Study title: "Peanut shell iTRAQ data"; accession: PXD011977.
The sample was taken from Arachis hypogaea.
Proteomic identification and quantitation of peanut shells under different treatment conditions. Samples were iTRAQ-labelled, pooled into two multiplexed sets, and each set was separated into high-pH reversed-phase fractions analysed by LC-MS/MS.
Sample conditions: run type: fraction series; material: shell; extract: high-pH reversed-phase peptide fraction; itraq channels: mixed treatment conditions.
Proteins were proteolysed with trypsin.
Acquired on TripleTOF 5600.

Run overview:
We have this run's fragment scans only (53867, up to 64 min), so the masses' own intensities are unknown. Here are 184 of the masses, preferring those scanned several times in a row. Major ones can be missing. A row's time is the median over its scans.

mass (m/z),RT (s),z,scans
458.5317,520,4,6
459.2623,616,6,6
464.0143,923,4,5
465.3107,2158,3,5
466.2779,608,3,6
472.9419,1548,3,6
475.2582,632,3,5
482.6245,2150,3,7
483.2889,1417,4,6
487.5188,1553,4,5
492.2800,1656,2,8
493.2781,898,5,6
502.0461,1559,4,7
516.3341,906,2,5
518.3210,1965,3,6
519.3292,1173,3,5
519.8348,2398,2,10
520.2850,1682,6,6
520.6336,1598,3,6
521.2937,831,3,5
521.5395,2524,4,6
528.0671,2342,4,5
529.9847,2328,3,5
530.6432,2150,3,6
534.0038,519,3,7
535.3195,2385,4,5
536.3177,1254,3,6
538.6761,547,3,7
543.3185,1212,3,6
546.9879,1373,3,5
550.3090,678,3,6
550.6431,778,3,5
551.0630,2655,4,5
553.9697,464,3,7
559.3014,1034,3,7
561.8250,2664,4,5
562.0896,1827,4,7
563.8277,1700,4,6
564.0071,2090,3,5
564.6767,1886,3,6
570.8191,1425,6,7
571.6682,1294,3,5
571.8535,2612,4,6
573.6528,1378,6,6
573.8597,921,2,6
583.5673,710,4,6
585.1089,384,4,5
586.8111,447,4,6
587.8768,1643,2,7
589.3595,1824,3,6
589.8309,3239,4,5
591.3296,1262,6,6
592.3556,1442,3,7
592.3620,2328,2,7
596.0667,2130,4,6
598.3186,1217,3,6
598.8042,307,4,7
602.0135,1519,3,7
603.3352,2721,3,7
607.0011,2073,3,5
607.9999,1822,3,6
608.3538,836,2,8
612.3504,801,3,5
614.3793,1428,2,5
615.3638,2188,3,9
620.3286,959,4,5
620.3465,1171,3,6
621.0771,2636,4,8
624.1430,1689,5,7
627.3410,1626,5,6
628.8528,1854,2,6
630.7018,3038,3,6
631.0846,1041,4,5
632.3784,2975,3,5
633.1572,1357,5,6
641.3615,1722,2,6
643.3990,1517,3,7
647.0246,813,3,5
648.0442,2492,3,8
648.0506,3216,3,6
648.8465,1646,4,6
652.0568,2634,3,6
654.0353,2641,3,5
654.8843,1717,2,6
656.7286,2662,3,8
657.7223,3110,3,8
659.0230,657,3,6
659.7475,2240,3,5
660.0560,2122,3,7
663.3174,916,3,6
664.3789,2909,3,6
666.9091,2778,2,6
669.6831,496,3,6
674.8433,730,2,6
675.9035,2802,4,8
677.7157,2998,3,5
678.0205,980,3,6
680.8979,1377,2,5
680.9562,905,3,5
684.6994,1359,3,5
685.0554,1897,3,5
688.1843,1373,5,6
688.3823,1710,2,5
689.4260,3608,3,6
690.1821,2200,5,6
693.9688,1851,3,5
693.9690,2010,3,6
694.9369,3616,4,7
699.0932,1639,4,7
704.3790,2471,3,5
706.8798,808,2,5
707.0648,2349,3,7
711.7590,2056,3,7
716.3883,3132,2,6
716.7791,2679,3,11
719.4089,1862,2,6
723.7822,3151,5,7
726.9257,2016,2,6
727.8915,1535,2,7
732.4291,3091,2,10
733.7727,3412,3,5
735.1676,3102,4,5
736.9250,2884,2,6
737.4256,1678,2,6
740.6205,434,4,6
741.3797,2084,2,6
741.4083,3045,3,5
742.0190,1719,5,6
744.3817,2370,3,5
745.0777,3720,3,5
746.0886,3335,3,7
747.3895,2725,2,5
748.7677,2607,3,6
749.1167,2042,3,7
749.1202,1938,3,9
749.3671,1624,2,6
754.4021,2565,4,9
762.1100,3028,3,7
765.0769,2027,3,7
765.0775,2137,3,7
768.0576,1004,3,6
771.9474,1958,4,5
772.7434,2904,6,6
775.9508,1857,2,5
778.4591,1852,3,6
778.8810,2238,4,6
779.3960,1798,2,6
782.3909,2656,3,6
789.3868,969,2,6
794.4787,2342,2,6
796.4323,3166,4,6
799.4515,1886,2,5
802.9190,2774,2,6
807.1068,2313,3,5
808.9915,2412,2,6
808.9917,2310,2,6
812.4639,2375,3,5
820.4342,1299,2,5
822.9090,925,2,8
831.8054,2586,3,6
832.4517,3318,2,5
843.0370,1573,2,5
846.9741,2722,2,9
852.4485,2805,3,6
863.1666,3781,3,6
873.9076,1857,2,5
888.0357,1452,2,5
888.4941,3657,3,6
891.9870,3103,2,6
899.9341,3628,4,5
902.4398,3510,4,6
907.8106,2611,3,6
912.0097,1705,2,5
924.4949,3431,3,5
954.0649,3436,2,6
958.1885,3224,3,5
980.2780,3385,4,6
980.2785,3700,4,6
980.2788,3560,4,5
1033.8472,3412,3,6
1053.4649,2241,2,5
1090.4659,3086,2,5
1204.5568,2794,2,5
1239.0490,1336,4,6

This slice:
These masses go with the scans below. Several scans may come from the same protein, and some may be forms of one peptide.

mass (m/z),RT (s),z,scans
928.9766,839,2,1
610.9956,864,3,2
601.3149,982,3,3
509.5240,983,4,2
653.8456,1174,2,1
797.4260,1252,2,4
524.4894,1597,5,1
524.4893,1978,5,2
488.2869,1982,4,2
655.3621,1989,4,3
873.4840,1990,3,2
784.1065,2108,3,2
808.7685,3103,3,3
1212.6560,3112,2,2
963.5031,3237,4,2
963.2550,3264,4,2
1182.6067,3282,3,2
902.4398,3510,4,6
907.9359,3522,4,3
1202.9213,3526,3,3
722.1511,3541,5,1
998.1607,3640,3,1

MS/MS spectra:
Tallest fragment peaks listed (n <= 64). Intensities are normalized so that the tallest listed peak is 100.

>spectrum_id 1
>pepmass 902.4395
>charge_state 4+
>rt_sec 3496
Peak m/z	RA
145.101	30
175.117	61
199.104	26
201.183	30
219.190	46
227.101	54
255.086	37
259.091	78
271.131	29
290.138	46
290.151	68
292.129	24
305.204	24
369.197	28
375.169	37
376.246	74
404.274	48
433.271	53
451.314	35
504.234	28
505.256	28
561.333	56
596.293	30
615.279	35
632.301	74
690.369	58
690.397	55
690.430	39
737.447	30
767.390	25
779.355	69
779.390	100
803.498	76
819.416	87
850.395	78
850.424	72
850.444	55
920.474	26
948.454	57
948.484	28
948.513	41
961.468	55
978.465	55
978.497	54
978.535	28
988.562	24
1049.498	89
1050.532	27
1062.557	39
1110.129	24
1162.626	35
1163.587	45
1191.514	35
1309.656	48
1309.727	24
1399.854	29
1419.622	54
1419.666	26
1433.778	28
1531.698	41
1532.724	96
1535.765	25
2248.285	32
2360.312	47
Putative peptide: (itraq8)-AGQEEENEGGNIFSGFTPEFLAQAFQVDDR - firm
From: Cupin type-1 domain-containing protein (Ahy_B06g081740, A0A444YLX0) (or a close relative)
Peak identities:
175.117  y1
290.151  y2
292.129  int. FSG
376.246  b1
433.271  b2
504.234  y4
561.333  b3
615.279  y5-NH3
632.301  y5
690.369  b4
779.355  y6
819.416  b5
850.395  y7
948.454  b6
978.465  y8
1049.498  y9
1309.656  y11
1419.622  b11
1532.724  b12
1535.765  y13

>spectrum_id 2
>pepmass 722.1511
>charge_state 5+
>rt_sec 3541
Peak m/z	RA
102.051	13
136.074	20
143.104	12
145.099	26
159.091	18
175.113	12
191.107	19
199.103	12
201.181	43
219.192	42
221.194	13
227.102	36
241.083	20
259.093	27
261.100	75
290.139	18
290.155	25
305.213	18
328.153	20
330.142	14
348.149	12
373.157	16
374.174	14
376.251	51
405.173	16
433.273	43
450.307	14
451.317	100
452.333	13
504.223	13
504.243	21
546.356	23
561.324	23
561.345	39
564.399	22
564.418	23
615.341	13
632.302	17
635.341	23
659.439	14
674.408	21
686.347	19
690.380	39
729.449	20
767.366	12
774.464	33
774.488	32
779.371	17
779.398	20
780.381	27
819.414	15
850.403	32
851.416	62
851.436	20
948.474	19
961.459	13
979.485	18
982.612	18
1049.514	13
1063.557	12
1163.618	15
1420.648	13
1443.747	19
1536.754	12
The same neutral mass as scan 1, at another charge. The peaks in common include scan 1's b4, b5, b6, y4, y5, y6, y7 and y9.
Putative peptide: (itraq8)-AGQEEENEGGNIFSGFTPEFLAQAFQVDDR - good
From: Cupin type-1 domain-containing protein (Ahy_B06g081740, A0A444YLX0) (or a close relative)
Peak identities:
305.213  whole tag
328.153  int. TPE
374.174  int. PEF
376.251  b1
405.173  y3
433.273  b2
504.243  y4
561.324  b3
632.302  y5
690.380  b4
779.371  y6
819.414  b5
850.403  y7
948.474  b6
1049.514  y9

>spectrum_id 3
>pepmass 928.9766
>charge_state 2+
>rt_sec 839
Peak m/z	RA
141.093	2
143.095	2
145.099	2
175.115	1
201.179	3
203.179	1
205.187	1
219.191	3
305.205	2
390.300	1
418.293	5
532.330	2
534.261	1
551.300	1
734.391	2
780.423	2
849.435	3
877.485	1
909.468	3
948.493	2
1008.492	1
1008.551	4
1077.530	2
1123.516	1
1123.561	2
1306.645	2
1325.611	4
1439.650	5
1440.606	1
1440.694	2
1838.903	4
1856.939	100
Putative peptide: (itraq8)-LNSDDVETQYAAAR - firm
From: Proline iminopeptidase (Ahy_B10g100816, A0A444WXU4)
Peak identities:
390.300  a1
418.293  b1
532.330  b2
534.261  y5-NH3
551.300  y5
734.391  b4
849.435  b5
948.493  b6
1008.492  y9
1077.530  b7
1123.516  y10
1306.645  b9
1325.611  y12
1439.650  y13

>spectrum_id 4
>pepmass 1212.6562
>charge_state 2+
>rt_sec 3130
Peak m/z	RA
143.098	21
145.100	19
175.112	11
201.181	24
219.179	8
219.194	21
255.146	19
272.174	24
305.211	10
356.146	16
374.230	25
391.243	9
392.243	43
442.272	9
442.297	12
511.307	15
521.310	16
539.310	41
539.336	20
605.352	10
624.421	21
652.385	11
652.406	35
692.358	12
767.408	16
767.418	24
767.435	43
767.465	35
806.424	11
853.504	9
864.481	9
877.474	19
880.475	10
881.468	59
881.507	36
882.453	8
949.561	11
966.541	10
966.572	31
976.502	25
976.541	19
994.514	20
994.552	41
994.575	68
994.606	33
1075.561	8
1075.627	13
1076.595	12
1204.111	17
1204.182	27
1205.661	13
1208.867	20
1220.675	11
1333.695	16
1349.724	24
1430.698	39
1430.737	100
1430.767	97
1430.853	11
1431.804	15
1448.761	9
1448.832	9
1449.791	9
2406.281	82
Putative peptide: (itraq8)-SFIDNLPEEVVANSYGLPR - firm
From: Cupin type-1 domain-containing protein (Ahy_B06g081740, A0A444YLX0)
Peak identities:
255.146  y2-NH3
272.174  y2
305.211  whole tag
356.146  int. PEE
392.243  b1
442.272  y4
521.310  b2-H2O
539.310  b2
605.352  y5
652.406  b3
767.418  b4
806.424  y7
881.468  b5
976.502  y9
976.541  b6-H2O
994.552  b6
1204.111  parent-NH3^2
1333.695  y12
1430.737  y13
1448.761  b10

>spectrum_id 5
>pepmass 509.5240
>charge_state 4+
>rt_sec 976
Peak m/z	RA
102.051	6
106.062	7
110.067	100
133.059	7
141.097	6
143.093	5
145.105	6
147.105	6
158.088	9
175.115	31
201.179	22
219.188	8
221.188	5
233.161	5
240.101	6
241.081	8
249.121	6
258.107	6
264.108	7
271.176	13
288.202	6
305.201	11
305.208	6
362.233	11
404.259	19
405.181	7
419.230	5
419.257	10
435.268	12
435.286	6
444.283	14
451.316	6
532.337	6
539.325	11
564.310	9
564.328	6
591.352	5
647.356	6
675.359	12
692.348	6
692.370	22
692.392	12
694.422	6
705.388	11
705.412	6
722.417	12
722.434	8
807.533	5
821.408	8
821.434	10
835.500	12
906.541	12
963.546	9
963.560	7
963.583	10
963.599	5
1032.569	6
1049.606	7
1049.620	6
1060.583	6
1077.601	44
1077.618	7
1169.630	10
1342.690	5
Putative peptide: (itraq8)-RFNLAGNHEQEFLR - firm
From: Cupin type-1 domain-containing protein (Ahy_B06g081740, A0A444YLX0)
Peak identities:
175.115  y1
271.176  y2-NH3
288.202  y2
305.208  whole tag
435.268  y3
564.310  y4
591.352  b2-NH3
692.370  y5
694.422  a3
705.388  b3-NH3
722.417  b3
821.408  y6
835.500  b4
906.541  b5
963.560  b6
1049.606  a7
1060.583  b7-NH3
1077.618  b7

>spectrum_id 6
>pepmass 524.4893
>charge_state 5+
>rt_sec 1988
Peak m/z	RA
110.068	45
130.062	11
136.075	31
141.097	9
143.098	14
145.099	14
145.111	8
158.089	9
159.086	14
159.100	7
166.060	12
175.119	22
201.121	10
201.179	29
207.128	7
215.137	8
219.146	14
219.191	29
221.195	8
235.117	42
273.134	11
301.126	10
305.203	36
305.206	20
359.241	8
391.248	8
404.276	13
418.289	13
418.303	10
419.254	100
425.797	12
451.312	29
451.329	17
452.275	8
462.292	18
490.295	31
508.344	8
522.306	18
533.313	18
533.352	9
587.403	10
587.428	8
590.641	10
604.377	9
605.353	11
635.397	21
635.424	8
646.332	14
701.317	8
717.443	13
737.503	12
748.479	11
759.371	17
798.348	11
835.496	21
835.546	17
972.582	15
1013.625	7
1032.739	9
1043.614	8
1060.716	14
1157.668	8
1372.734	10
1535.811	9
Putative peptide: (itraq8)-NALFVPHYNTNAHSIIYALR - firm
From: Cupin type-1 domain-containing protein (Ahy_B06g081740, A0A444YLX0)
Peak identities:
136.075  imm Y
175.119  y1
359.241  y3
419.254  b1
462.292  a2
490.295  b2
522.306  y4
533.313  b7-H2O^2
590.641  y15^3
635.397  y5
748.479  y6
835.496  y7
1043.614  y9
1372.734  y12
1535.811  y13

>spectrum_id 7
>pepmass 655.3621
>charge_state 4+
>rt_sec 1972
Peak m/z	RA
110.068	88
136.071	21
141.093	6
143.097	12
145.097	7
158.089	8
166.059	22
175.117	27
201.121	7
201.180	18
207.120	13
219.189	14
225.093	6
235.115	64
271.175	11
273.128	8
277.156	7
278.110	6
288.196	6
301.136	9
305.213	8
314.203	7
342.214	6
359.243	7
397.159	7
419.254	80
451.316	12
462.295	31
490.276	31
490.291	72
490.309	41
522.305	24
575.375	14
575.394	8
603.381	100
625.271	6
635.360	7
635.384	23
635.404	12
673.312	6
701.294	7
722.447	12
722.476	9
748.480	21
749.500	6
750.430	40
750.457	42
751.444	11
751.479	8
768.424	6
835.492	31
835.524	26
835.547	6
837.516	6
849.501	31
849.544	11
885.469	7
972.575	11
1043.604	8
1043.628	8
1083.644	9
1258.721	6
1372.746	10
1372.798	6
Same neutral mass as scan 6, at another charge and at about the same time. Recurring here: scan 6's y1, y3, y4, y5, y6, y7, y9 and y12.
Putative peptide: (itraq8)-NALFVPHYNTNAHSIIYALR - firm
From: Cupin type-1 domain-containing protein (Ahy_B06g081740, A0A444YLX0)
Peak identities:
175.117  y1
271.175  y2-NH3
277.156  int. IY
305.213  whole tag
342.214  y3-NH3
359.243  y3
419.254  b1
462.295  a2
490.291  b2
522.305  y4
575.375  a3
603.381  b3
635.384  y5
748.480  y6
750.457  b4
835.492  y7
849.501  b5
885.469  y15^2
972.575  y8
1043.604  y9
1083.644  b7
1258.721  y11
1372.746  y12

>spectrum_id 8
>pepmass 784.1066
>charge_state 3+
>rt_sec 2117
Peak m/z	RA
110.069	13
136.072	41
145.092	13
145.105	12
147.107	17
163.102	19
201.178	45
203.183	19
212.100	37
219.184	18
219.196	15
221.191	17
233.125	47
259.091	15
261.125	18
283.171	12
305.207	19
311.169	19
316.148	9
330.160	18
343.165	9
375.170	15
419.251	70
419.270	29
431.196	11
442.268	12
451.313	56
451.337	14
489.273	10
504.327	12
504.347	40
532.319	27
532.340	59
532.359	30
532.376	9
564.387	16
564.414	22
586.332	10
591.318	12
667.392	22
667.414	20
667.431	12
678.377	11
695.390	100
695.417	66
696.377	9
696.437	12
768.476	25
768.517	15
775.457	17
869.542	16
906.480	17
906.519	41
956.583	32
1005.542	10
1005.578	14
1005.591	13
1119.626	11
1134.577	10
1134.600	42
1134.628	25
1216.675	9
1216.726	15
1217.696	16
Putative peptide: (itraq8)-NLYPNVEPYSTGFLK(itraq8) - firm
From: Proline iminopeptidase (Ahy_B10g100816, A0A444WXU4)
Peak identities:
136.072  imm Y
311.169  int. PNV
419.251  b1
451.313  y1
504.347  a2
532.340  b2
564.387  y2
667.414  a3
678.377  b3-NH3
695.390  b3
768.476  y4
869.542  y5
906.480  b5
956.583  y6
1005.578  b6
1119.626  y7
1134.600  b7
1216.675  y8

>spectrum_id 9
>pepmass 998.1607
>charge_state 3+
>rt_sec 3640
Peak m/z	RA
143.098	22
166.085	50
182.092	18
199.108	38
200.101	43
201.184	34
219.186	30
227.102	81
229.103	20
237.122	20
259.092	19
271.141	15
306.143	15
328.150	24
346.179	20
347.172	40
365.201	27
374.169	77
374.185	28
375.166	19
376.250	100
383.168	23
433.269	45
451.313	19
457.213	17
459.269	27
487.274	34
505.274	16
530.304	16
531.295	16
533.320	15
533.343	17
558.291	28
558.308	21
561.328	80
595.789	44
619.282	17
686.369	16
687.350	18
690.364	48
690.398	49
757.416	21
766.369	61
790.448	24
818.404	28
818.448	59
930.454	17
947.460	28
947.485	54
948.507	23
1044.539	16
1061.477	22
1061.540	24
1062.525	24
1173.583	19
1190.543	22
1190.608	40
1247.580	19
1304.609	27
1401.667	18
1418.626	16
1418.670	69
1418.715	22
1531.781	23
Putative peptide: (itraq8)-AGQEQENEGGNIFSGFTPEFLAQAF - good
From: Cupin type-1 domain-containing protein (Ahy_B06g081740, A0A444YLX0)
Peak identities:
166.085  y1
237.122  y2
271.141  int. AQA
306.143  int. GFT
328.150  int. TPE
347.172  y3-H2O
374.169  int. PEF
376.250  b1
433.269  b2
533.343  a3
558.291  int. PEFLA
561.328  b3
690.364  b4
930.454  b6-NH3
947.485  b6
1190.543  b8
1247.580  b9
1304.609  b10
1418.626  b11

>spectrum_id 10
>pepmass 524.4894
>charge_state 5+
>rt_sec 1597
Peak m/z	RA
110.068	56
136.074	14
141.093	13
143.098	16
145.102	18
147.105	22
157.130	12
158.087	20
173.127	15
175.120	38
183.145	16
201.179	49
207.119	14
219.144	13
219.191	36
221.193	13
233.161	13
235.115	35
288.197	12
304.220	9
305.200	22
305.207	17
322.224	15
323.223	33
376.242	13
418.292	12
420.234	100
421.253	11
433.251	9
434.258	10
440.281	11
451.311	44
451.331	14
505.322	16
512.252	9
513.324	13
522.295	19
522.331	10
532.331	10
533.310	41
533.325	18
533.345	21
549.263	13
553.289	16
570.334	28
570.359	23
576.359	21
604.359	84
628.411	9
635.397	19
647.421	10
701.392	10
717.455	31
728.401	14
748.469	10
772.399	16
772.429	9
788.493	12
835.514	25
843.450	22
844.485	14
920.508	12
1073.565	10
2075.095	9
Same precursor as scan 6, but 7 min earlier. Recurring here: scan 6's y1, y4, y5, y6 and y7.
Putative peptide: (itraq8)-NALFVPHYNTNAHSIIYALR - fair; else (itraq8)-DLAPENSERRAFPLM(ox)IGAPGR as its M+1 isotope - speculative
From: Cupin type-1 domain-containing protein (Ahy_B06g081740, A0A444YLX0), if the peptide is right
Peak identities, assuming the first:
136.074  imm Y
175.120  y1
420.234  y11^3
522.295  y4
533.310  b7-H2O^2
635.397  y5
748.469  y6
835.514  y7

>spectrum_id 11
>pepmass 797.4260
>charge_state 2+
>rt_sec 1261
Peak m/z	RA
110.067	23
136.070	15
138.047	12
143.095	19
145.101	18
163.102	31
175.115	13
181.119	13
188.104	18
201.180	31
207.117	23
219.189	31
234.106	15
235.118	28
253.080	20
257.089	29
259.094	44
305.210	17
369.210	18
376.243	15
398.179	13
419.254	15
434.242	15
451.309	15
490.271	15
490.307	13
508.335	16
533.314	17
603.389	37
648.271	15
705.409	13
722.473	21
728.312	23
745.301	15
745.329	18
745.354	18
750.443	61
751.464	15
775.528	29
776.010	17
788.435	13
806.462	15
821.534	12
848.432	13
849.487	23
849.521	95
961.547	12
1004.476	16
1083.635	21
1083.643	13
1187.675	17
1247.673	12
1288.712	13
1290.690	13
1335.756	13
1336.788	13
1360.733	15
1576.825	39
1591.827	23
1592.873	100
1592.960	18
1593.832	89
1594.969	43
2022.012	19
Against scan 7, the neutral mass is about 1024.58 Da lighter. The peaks in common include scan 7's b1, b3, b4, b5 and b7.
Putative peptide: (itraq8)-NALFVPHYNTN - firm
From: Cupin type-1 domain-containing protein (Ahy_B06g081740, A0A444YLX0)
Peak identities:
234.106  y2
419.254  b1
533.314  b7-H2O^2
603.389  b3
648.271  y5
728.312  y6-NH3
745.329  y6
750.443  b4
849.521  b5
1083.635  b7
1360.733  b9
1593.832  parent

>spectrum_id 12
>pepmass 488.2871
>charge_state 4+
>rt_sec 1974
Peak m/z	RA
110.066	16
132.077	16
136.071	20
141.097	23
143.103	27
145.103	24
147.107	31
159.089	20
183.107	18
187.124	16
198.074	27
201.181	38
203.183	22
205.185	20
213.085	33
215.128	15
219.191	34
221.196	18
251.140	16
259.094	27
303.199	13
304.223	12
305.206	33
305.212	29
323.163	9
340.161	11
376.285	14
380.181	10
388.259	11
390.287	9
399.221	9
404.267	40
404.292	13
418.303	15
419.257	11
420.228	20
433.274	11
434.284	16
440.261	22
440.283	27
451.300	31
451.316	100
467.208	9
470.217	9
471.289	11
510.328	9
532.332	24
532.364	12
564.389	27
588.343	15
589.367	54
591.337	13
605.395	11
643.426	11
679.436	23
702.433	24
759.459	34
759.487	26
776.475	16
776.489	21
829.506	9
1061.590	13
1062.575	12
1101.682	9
Putative peptide: (itraq8)-VQGLGMGGGLPDLK(itraq8) - firm
From: Uncharacterized protein (Ahy_B02g057242, A0A445ABU1)
Peak identities:
305.212  whole tag
376.285  a1
434.284  y1-NH3
451.316  y1
532.332  b2
589.367  b3
679.436  y3
702.433  b4
759.459  b5
776.489  y4
1061.590  b9

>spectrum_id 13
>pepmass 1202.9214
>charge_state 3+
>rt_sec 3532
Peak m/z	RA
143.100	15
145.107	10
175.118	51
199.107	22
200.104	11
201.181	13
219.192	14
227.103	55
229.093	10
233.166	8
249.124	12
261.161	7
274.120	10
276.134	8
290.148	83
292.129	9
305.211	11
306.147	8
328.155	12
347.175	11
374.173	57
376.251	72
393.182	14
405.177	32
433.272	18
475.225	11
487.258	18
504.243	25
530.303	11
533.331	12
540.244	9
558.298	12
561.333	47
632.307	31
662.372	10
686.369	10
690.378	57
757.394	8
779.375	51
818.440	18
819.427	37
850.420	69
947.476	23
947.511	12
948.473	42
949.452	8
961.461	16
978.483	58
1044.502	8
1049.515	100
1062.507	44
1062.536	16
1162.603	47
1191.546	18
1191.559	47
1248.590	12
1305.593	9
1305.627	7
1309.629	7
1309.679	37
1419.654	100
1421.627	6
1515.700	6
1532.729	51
The same neutral mass as scan 1, at another charge. The peaks in common include scan 1's b12, y1, y2, y4, y5, y8, y9 and y11.
Putative peptide: (itraq8)-AGQEEENEGGNIFSGFTPEFLAQAFQVDDR - firm
From: Cupin type-1 domain-containing protein (Ahy_B06g081740, A0A444YLX0) (or a close relative)
Peak identities:
175.118  y1
199.107  int. TP
200.104  int. AQ
227.103  int. PE
233.166  int. IF-CO
249.124  int. FT
261.161  int. IF
274.120  int. FSG-H2O
276.134  int. FQ
290.148  y2
292.129  int. FSG
306.147  int. GFT
328.155  int. TPE
347.175  int. QAF
374.173  int. PEF
376.251  b1
393.182  int. SGFT
405.177  y3
433.272  b2
475.225  int. FTPE
487.258  int. PEFL
504.243  y4
533.331  a3
558.298  int. PEFLA
561.333  b3
632.307  y5
690.378  b4
779.375  y6
819.427  b5
850.420  y7
948.473  b6
961.461  y8-NH3
978.483  y8
1044.502  b7-H2O
1049.515  y9
1062.507  b7
1162.603  y10
1191.546  b8
1248.590  b9
1305.593  b10
1309.629  y11
1419.654  b11
1515.700  b12-NH3
1532.729  b12

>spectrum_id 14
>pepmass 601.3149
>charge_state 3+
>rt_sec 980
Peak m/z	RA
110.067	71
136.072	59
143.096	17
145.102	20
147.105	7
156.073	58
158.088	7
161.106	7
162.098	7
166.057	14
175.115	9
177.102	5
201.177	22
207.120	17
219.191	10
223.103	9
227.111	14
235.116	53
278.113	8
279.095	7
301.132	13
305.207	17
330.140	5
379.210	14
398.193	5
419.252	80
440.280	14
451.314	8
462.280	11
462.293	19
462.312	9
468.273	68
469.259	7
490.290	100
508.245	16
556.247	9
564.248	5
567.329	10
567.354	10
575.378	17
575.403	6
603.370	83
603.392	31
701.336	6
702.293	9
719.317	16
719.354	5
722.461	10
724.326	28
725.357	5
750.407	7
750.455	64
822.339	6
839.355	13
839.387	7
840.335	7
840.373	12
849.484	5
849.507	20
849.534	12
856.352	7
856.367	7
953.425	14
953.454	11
Relative to scan 11, the neutral mass is about 208.09 Da heavier. The peaks in common include scan 11's b1, b4 and b5. Moved by the same mass: scan 11's y5 to 856.367 (y7 here), y6 to 953.425 (y8 here).
Putative peptide: (itraq8)-NALFVPHYNTNAH - firm
From: Cupin type-1 domain-containing protein (Ahy_B06g081740, A0A444YLX0)
Peak identities:
227.111  y2
330.140  int. NTN
419.252  b1
462.293  a2
490.290  b2
556.247  y5
575.378  a3
603.370  b3
702.293  y6-NH3
719.317  y6
750.455  b4
839.355  y7-NH3
849.507  b5
856.367  y7
953.425  y8

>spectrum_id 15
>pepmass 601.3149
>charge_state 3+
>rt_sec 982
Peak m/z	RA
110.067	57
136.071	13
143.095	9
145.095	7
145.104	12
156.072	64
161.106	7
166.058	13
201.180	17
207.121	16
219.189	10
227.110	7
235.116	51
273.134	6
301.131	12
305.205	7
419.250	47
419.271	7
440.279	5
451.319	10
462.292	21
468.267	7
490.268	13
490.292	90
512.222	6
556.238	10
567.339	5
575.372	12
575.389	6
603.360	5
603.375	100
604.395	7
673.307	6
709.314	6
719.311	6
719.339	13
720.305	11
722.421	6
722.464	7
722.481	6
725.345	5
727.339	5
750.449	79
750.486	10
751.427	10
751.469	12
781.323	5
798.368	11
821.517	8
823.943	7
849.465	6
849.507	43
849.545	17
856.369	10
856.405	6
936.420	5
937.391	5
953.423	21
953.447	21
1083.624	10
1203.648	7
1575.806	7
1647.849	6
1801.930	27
Same precursor as scan 14 and at about the same time. The peaks in common include scan 14's b3, b4, b5, y2, y5, y6, y7 and y8.
Putative peptide: (itraq8)-NALFVPHYNTNAH - firm
From: Cupin type-1 domain-containing protein (Ahy_B06g081740, A0A444YLX0)
Peak identities:
227.110  y2
273.134  int. HY-CO
301.131  int. HY
419.250  b1
462.292  a2
490.292  b2
512.222  int. PHYN
556.238  y5
575.389  a3
603.375  b3
719.311  y6
750.449  b4
821.517  a5
823.943  b12^2
849.507  b5
856.369  y7
953.423  y8
1083.624  b7
1575.806  b11
1801.930  parent

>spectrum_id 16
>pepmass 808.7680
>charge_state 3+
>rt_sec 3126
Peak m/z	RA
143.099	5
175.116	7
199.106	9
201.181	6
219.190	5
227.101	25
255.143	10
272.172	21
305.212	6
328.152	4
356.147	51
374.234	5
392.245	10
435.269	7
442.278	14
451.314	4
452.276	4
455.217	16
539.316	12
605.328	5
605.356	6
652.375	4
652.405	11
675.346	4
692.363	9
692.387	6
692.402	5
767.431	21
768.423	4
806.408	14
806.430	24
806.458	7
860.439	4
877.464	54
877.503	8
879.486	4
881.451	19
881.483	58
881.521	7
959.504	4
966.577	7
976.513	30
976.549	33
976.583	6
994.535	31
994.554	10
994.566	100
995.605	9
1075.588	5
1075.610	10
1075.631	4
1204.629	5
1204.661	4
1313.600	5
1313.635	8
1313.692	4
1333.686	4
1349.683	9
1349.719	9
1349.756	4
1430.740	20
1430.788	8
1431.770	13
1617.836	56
The same neutral mass as scan 4, at another charge and at about the same time. The peaks in common include scan 4's b5, b6, y2, y4, y7, y9, y12 and y13.
Putative peptide: (itraq8)-SFIDNLPEEVVANSYGLPR - firm
From: Cupin type-1 domain-containing protein (Ahy_B06g081740, A0A444YLX0)
Peak identities:
175.116  y1
255.143  y2-NH3
272.172  y2
305.212  whole tag
356.147  int. PEE
392.245  b1
442.278  y4
455.217  int. PEEV
539.316  b2
652.405  b3
675.346  y6-NH3
692.363  y6
767.431  b4
806.408  y7
860.439  y8-NH3
877.464  y8
881.451  b5
959.504  y9-NH3
976.513  y9
976.549  b6-H2O
994.554  b6
1075.588  y10
1204.629  y11
1333.686  y12
1349.683  b9
1430.740  y13

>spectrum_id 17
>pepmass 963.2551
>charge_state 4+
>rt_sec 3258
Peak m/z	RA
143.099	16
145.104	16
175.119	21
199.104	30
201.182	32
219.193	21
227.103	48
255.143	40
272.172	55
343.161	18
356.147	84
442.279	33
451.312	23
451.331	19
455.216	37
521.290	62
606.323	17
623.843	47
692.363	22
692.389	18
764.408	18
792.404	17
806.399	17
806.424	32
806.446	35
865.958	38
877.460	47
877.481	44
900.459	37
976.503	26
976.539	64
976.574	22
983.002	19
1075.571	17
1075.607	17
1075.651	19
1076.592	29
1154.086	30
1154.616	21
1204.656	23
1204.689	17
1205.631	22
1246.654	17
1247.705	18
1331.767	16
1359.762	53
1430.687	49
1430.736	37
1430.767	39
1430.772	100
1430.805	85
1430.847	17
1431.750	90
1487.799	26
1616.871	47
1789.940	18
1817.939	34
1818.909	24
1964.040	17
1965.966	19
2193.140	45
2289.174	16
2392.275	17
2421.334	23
Compared with scan 4, the neutral mass is about 1425.69 Da heavier. The peaks in common include that scan's y2, y4, y7 and y13. Moved by the same mass: that scan's b1 to 1817.939 (b15 here), b4 to 2193.140 (b18 here).
Putative peptide: (itraq8)-TDSRPSIANLAGENSFIDNLPEEVVANSYGLPR - firm
From: Cupin type-1 domain-containing protein (Ahy_B06g081740, A0A444YLX0)
Peak identities:
175.119  y1
227.103  int. PE
255.143  y2-NH3
272.172  y2
343.161  int. IDN
356.147  int. PEE
442.279  y4
455.216  int. PEEV
521.290  b2
623.843  b9^2
692.363  y6
764.408  b4
806.424  y7
865.958  b14^2
877.460  y8
900.459  b15-H2O^2
976.539  y9
983.002  b16^2
1075.607  y10
1154.086  b19^2
1204.656  y11
1246.654  b9
1331.767  a10
1359.762  b10
1430.736  y13
1430.805  b11
1487.799  b12
1616.871  b13
1789.940  b31^2
1817.939  b15
2193.140  b18
2289.174  b19-H2O

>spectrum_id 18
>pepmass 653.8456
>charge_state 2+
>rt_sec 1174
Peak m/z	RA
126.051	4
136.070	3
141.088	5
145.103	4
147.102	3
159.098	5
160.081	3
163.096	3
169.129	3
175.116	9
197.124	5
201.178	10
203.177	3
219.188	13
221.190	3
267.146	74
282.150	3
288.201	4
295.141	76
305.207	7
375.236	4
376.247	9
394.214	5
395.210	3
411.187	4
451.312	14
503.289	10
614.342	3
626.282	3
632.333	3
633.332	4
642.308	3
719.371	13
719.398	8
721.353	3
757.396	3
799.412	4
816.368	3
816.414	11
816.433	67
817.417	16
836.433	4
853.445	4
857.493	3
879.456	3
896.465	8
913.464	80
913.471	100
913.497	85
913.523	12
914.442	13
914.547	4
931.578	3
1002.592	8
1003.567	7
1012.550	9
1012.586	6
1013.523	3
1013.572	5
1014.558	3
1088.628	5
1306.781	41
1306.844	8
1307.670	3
Putative peptide: FFVPPSEQSLR - firm
From: Cupin type-1 domain-containing protein (Ahy_B06g081740, A0A444YLX0)
Peak identities:
175.116  y1
267.146  a2
288.201  y2
295.141  b2
375.236  y3
394.214  b3
411.187  int. PPSE
503.289  y4
632.333  y5
642.308  int. PSEQSL
719.371  y6
816.414  y7
896.465  y8-NH3
913.471  y8
914.442  b8-H2O
1012.550  y9

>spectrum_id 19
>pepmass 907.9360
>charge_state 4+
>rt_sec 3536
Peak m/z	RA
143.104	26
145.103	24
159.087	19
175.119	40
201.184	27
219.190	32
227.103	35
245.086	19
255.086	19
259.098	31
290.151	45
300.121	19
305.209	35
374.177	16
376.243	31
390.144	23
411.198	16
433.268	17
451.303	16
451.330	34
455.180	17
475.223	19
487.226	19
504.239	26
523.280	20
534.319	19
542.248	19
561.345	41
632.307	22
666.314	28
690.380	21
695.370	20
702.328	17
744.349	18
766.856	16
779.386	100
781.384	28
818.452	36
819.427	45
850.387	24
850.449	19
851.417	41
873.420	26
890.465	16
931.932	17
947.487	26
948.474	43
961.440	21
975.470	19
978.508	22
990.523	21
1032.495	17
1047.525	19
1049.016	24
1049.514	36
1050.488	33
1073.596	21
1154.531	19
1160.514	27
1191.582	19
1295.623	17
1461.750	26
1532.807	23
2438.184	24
Putative peptide: (itraq8)-AGQEEENEGGNIFSGFTPEFLAQAFQVDDR plus a sodium ion in place of a proton (+21.982 Da), site not determined - tentative
From: Cupin type-1 domain-containing protein (Ahy_B06g081740, A0A444YLX0) (or a close relative), if the peptide is right
Peak identities:
175.119  y1
290.151  y2
376.243  b1
433.268  b2
487.226  y4-NH3
504.239  y4
561.345  b3
632.307  y5
690.380  b4
779.386  y6
819.427  b5
931.932  y16^2
948.474  b6
961.440  y8-NH3
975.470  y17^2
1032.495  y9-NH3
1049.016  y18^2
1049.514  y9
2438.184  y22

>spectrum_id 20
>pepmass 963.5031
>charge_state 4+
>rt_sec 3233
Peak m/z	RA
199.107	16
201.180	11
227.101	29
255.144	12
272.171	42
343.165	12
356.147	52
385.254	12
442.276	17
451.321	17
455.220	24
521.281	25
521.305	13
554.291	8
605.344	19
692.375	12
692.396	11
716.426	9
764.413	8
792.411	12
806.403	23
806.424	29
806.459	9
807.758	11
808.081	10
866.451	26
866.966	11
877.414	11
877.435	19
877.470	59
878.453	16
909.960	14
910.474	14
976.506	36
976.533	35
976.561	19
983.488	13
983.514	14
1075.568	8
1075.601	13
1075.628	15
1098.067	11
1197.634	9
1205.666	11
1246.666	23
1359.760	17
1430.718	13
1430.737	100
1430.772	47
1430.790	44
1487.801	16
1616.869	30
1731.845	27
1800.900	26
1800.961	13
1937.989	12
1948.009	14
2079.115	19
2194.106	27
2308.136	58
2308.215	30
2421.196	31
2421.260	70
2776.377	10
Compared with scan 17, this peptide measures about 0.99 Da heavier. The peaks in common include scan 17's y2, y4, y6, y7, y8, y9, y10 and y13. Moved by the same mass, divided by the ion's charge: that scan's b14^2 to 866.451, b16^2 to 983.488, b18 to 2194.106.
Putative peptide: (itraq8)-TDSRPSIANLAGEN(deam)SFIDNLPEEVVANSYGLPR - good
From: Cupin type-1 domain-containing protein (Ahy_B06g081740, A0A444YLX0)
Peak identities:
199.107  int. PE-CO
227.101  int. PE
255.144  y2-NH3
272.171  y2
356.147  int. PEE
385.254  y3
442.276  y4
521.281  b2
605.344  y5
692.375  y6
764.413  b4
806.424  y7
866.451  b14^2
877.470  y8
909.960  b15^2
976.533  y9
983.488  b16^2
1075.601  y10
1246.666  b9
1359.760  b10
1430.718  y13
1430.790  b11
1487.801  b12
1616.869  b13
1800.900  b15-H2O
1948.009  b16-H2O
2194.106  b18
2308.136  b19
2421.196  b20
2776.377  b23

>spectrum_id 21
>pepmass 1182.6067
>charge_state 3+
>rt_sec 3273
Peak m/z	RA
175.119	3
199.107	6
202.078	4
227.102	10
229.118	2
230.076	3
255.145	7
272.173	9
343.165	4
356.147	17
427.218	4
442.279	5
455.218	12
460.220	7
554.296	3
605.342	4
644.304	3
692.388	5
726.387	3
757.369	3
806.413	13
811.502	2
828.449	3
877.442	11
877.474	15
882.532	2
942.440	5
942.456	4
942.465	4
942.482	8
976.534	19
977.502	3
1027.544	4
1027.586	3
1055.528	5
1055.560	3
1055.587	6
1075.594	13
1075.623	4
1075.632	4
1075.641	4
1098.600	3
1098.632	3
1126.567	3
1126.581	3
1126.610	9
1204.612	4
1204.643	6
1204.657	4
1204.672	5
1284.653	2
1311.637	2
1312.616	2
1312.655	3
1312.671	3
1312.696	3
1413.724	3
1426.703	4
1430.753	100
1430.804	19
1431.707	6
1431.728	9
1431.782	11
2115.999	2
Against scan 17, this peptide measures about 304.19 Da lighter. Shared peaks include that scan's y2, y4, y7, y8, y9, y10, y11 and y13. Shifted by that mass: scan 17's b4 to 460.220, b9 to 942.465, b10 to 1055.560, b13 to 1312.655.
Putative peptide: TDSRPSIANLAGENSFIDNLPEEVVANSYGLPR - firm
From: Cupin type-1 domain-containing protein (Ahy_B06g081740, A0A444YLX0)
Peak identities:
175.119  y1
199.107  int. PE-CO
227.102  int. PE
229.118  int. ID
230.076  int. DN
255.145  y2-NH3
272.173  y2
343.165  int. IDN
356.147  int. PEE
442.279  y4
455.218  int. PEEV
460.220  b4
605.342  y5
644.304  b6
757.369  b15^2
806.413  y7
877.442  y8
942.465  b9
976.534  y9
1055.560  b10
1075.594  y10
1098.600  a11
1126.581  b11
1204.643  y11
1284.653  a13
1312.655  b13
1413.724  y13-NH3
1426.703  b14
1430.753  y13
2115.999  b20

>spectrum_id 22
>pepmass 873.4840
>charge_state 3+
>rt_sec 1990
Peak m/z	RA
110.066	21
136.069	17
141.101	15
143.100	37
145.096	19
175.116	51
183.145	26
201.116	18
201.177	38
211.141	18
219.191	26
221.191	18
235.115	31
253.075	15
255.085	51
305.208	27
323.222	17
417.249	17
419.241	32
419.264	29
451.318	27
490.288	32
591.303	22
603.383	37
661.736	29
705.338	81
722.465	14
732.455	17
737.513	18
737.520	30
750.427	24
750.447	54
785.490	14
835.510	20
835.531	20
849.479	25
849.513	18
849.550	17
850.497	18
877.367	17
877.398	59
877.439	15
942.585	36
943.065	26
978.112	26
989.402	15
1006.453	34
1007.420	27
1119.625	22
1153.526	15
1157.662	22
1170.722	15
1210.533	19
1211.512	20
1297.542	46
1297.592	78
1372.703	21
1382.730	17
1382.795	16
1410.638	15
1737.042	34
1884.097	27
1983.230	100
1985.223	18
Same neutral mass as scan 7, at another charge and at about the same time. The peaks in common include scan 7's b2, b3, b4, b5, y1 and y7.
Putative peptide: (itraq8)-NALFVPHYNTNAHSIIYALR - good
From: Cupin type-1 domain-containing protein (Ahy_B06g081740, A0A444YLX0)
Peak identities:
175.116  y1
490.288  b2
603.383  b3
750.447  b4
835.510  y7
849.513  b5
1157.662  y10

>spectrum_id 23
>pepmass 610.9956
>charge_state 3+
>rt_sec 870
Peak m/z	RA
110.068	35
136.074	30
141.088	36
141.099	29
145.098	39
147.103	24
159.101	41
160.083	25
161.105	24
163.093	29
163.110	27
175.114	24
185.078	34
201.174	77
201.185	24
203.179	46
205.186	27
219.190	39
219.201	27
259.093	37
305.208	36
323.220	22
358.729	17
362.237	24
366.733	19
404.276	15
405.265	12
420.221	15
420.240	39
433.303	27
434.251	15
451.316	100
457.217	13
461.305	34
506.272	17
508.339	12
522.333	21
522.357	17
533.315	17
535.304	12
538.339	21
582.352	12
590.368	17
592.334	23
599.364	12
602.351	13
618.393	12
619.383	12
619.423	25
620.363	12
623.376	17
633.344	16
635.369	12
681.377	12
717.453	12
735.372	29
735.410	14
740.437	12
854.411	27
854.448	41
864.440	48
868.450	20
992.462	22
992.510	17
Putative peptide: (itraq8)-DLSDEQVASMK(itraq8) - firm
From: EF-hand domain-containing protein (Ahy_A05g025851, A0A444Z8W2)
Peak identities:
420.240  b1
433.303  y1-H2O
451.316  y1
533.315  b2
582.352  y2
602.351  b3-H2O
620.363  b3
735.372  b4
740.437  y4
864.440  b5

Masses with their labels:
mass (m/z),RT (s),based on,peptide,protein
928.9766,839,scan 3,(itraq8)-LNSDDVETQYAAAR,Proline iminopeptidase (A0A444WXU4)
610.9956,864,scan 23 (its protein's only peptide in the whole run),(itraq8)-DLSDEQVASMK(itraq8),EF-hand domain-containing protein (A0A444Z8W2) (rests on one peptide)
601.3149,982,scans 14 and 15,(itraq8)-NALFVPHYNTNAH,Cupin type-1 domain-containing protein (A0A444YLX0)
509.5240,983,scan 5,(itraq8)-RFNLAGNHEQEFLR,Cupin type-1 domain-containing protein (A0A444YLX0)
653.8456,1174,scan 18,FFVPPSEQSLR,Cupin type-1 domain-containing protein (A0A444YLX0)
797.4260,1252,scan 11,(itraq8)-NALFVPHYNTN,Cupin type-1 domain-containing protein (A0A444YLX0)
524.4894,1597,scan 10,(itraq8)-NALFVPHYNTNAHSIIYALR (uncertain),"Cupin type-1 domain-containing protein (A0A444YLX0), if the peptide is right"
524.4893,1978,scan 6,(itraq8)-NALFVPHYNTNAHSIIYALR,Cupin type-1 domain-containing protein (A0A444YLX0)
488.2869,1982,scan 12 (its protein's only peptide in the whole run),(itraq8)-VQGLGMGGGLPDLK(itraq8),Uncharacterized protein (A0A445ABU1) (rests on one peptide)
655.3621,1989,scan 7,(itraq8)-NALFVPHYNTNAHSIIYALR,Cupin type-1 domain-containing protein (A0A444YLX0)
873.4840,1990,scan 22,(itraq8)-NALFVPHYNTNAHSIIYALR,Cupin type-1 domain-containing protein (A0A444YLX0)
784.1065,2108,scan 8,(itraq8)-NLYPNVEPYSTGFLK(itraq8),Proline iminopeptidase (A0A444WXU4)
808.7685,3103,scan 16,(itraq8)-SFIDNLPEEVVANSYGLPR,Cupin type-1 domain-containing protein (A0A444YLX0)
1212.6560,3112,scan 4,(itraq8)-SFIDNLPEEVVANSYGLPR,Cupin type-1 domain-containing protein (A0A444YLX0)
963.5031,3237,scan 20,(itraq8)-TDSRPSIANLAGEN(deam)SFIDNLPEEVVANSYGLPR,Cupin type-1 domain-containing protein (A0A444YLX0)
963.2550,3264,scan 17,(itraq8)-TDSRPSIANLAGENSFIDNLPEEVVANSYGLPR,Cupin type-1 domain-containing protein (A0A444YLX0)
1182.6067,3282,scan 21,TDSRPSIANLAGENSFIDNLPEEVVANSYGLPR,Cupin type-1 domain-containing protein (A0A444YLX0)
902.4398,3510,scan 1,(itraq8)-AGQEEENEGGNIFSGFTPEFLAQAFQVDDR,Cupin type-1 domain-containing protein (A0A444YLX0) (or a close relative)
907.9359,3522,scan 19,"(itraq8)-AGQEEENEGGNIFSGFTPEFLAQAFQVDDR plus a sodium ion in place of a proton (+21.982 Da), site not determined (only a guess)","Cupin type-1 domain-containing protein (A0A444YLX0) (or a close relative), if the peptide is right"
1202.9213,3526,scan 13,(itraq8)-AGQEEENEGGNIFSGFTPEFLAQAFQVDDR,Cupin type-1 domain-containing protein (A0A444YLX0) (or a close relative)
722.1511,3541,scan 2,(itraq8)-AGQEEENEGGNIFSGFTPEFLAQAFQVDDR,Cupin type-1 domain-containing protein (A0A444YLX0) (or a close relative)
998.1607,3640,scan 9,(itraq8)-AGQEQENEGGNIFSGFTPEFLAQAF,Cupin type-1 domain-containing protein (A0A444YLX0)

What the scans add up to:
- Scans 1, 2, 4, 5, 6, 7, 9, 11, 13, 14, 15, 16, 17, 18, 20, 21 and 22: 9 peptides of Cupin type-1 domain-containing protein (Ahy_B06g081740, A0A444YLX0). These scans cover residues 230-243, 283-312, 443-462, 512-544 and 558-568 of its 571 residues. 1 of the peptides could also come from a close relative. Scans 10 and 19 may belong here too.
- Scans 3 and 8: 2 peptides of Proline iminopeptidase (Ahy_B10g100816, A0A444WXU4). These scans cover residues 88-102 and 267-280 of its 406 residues.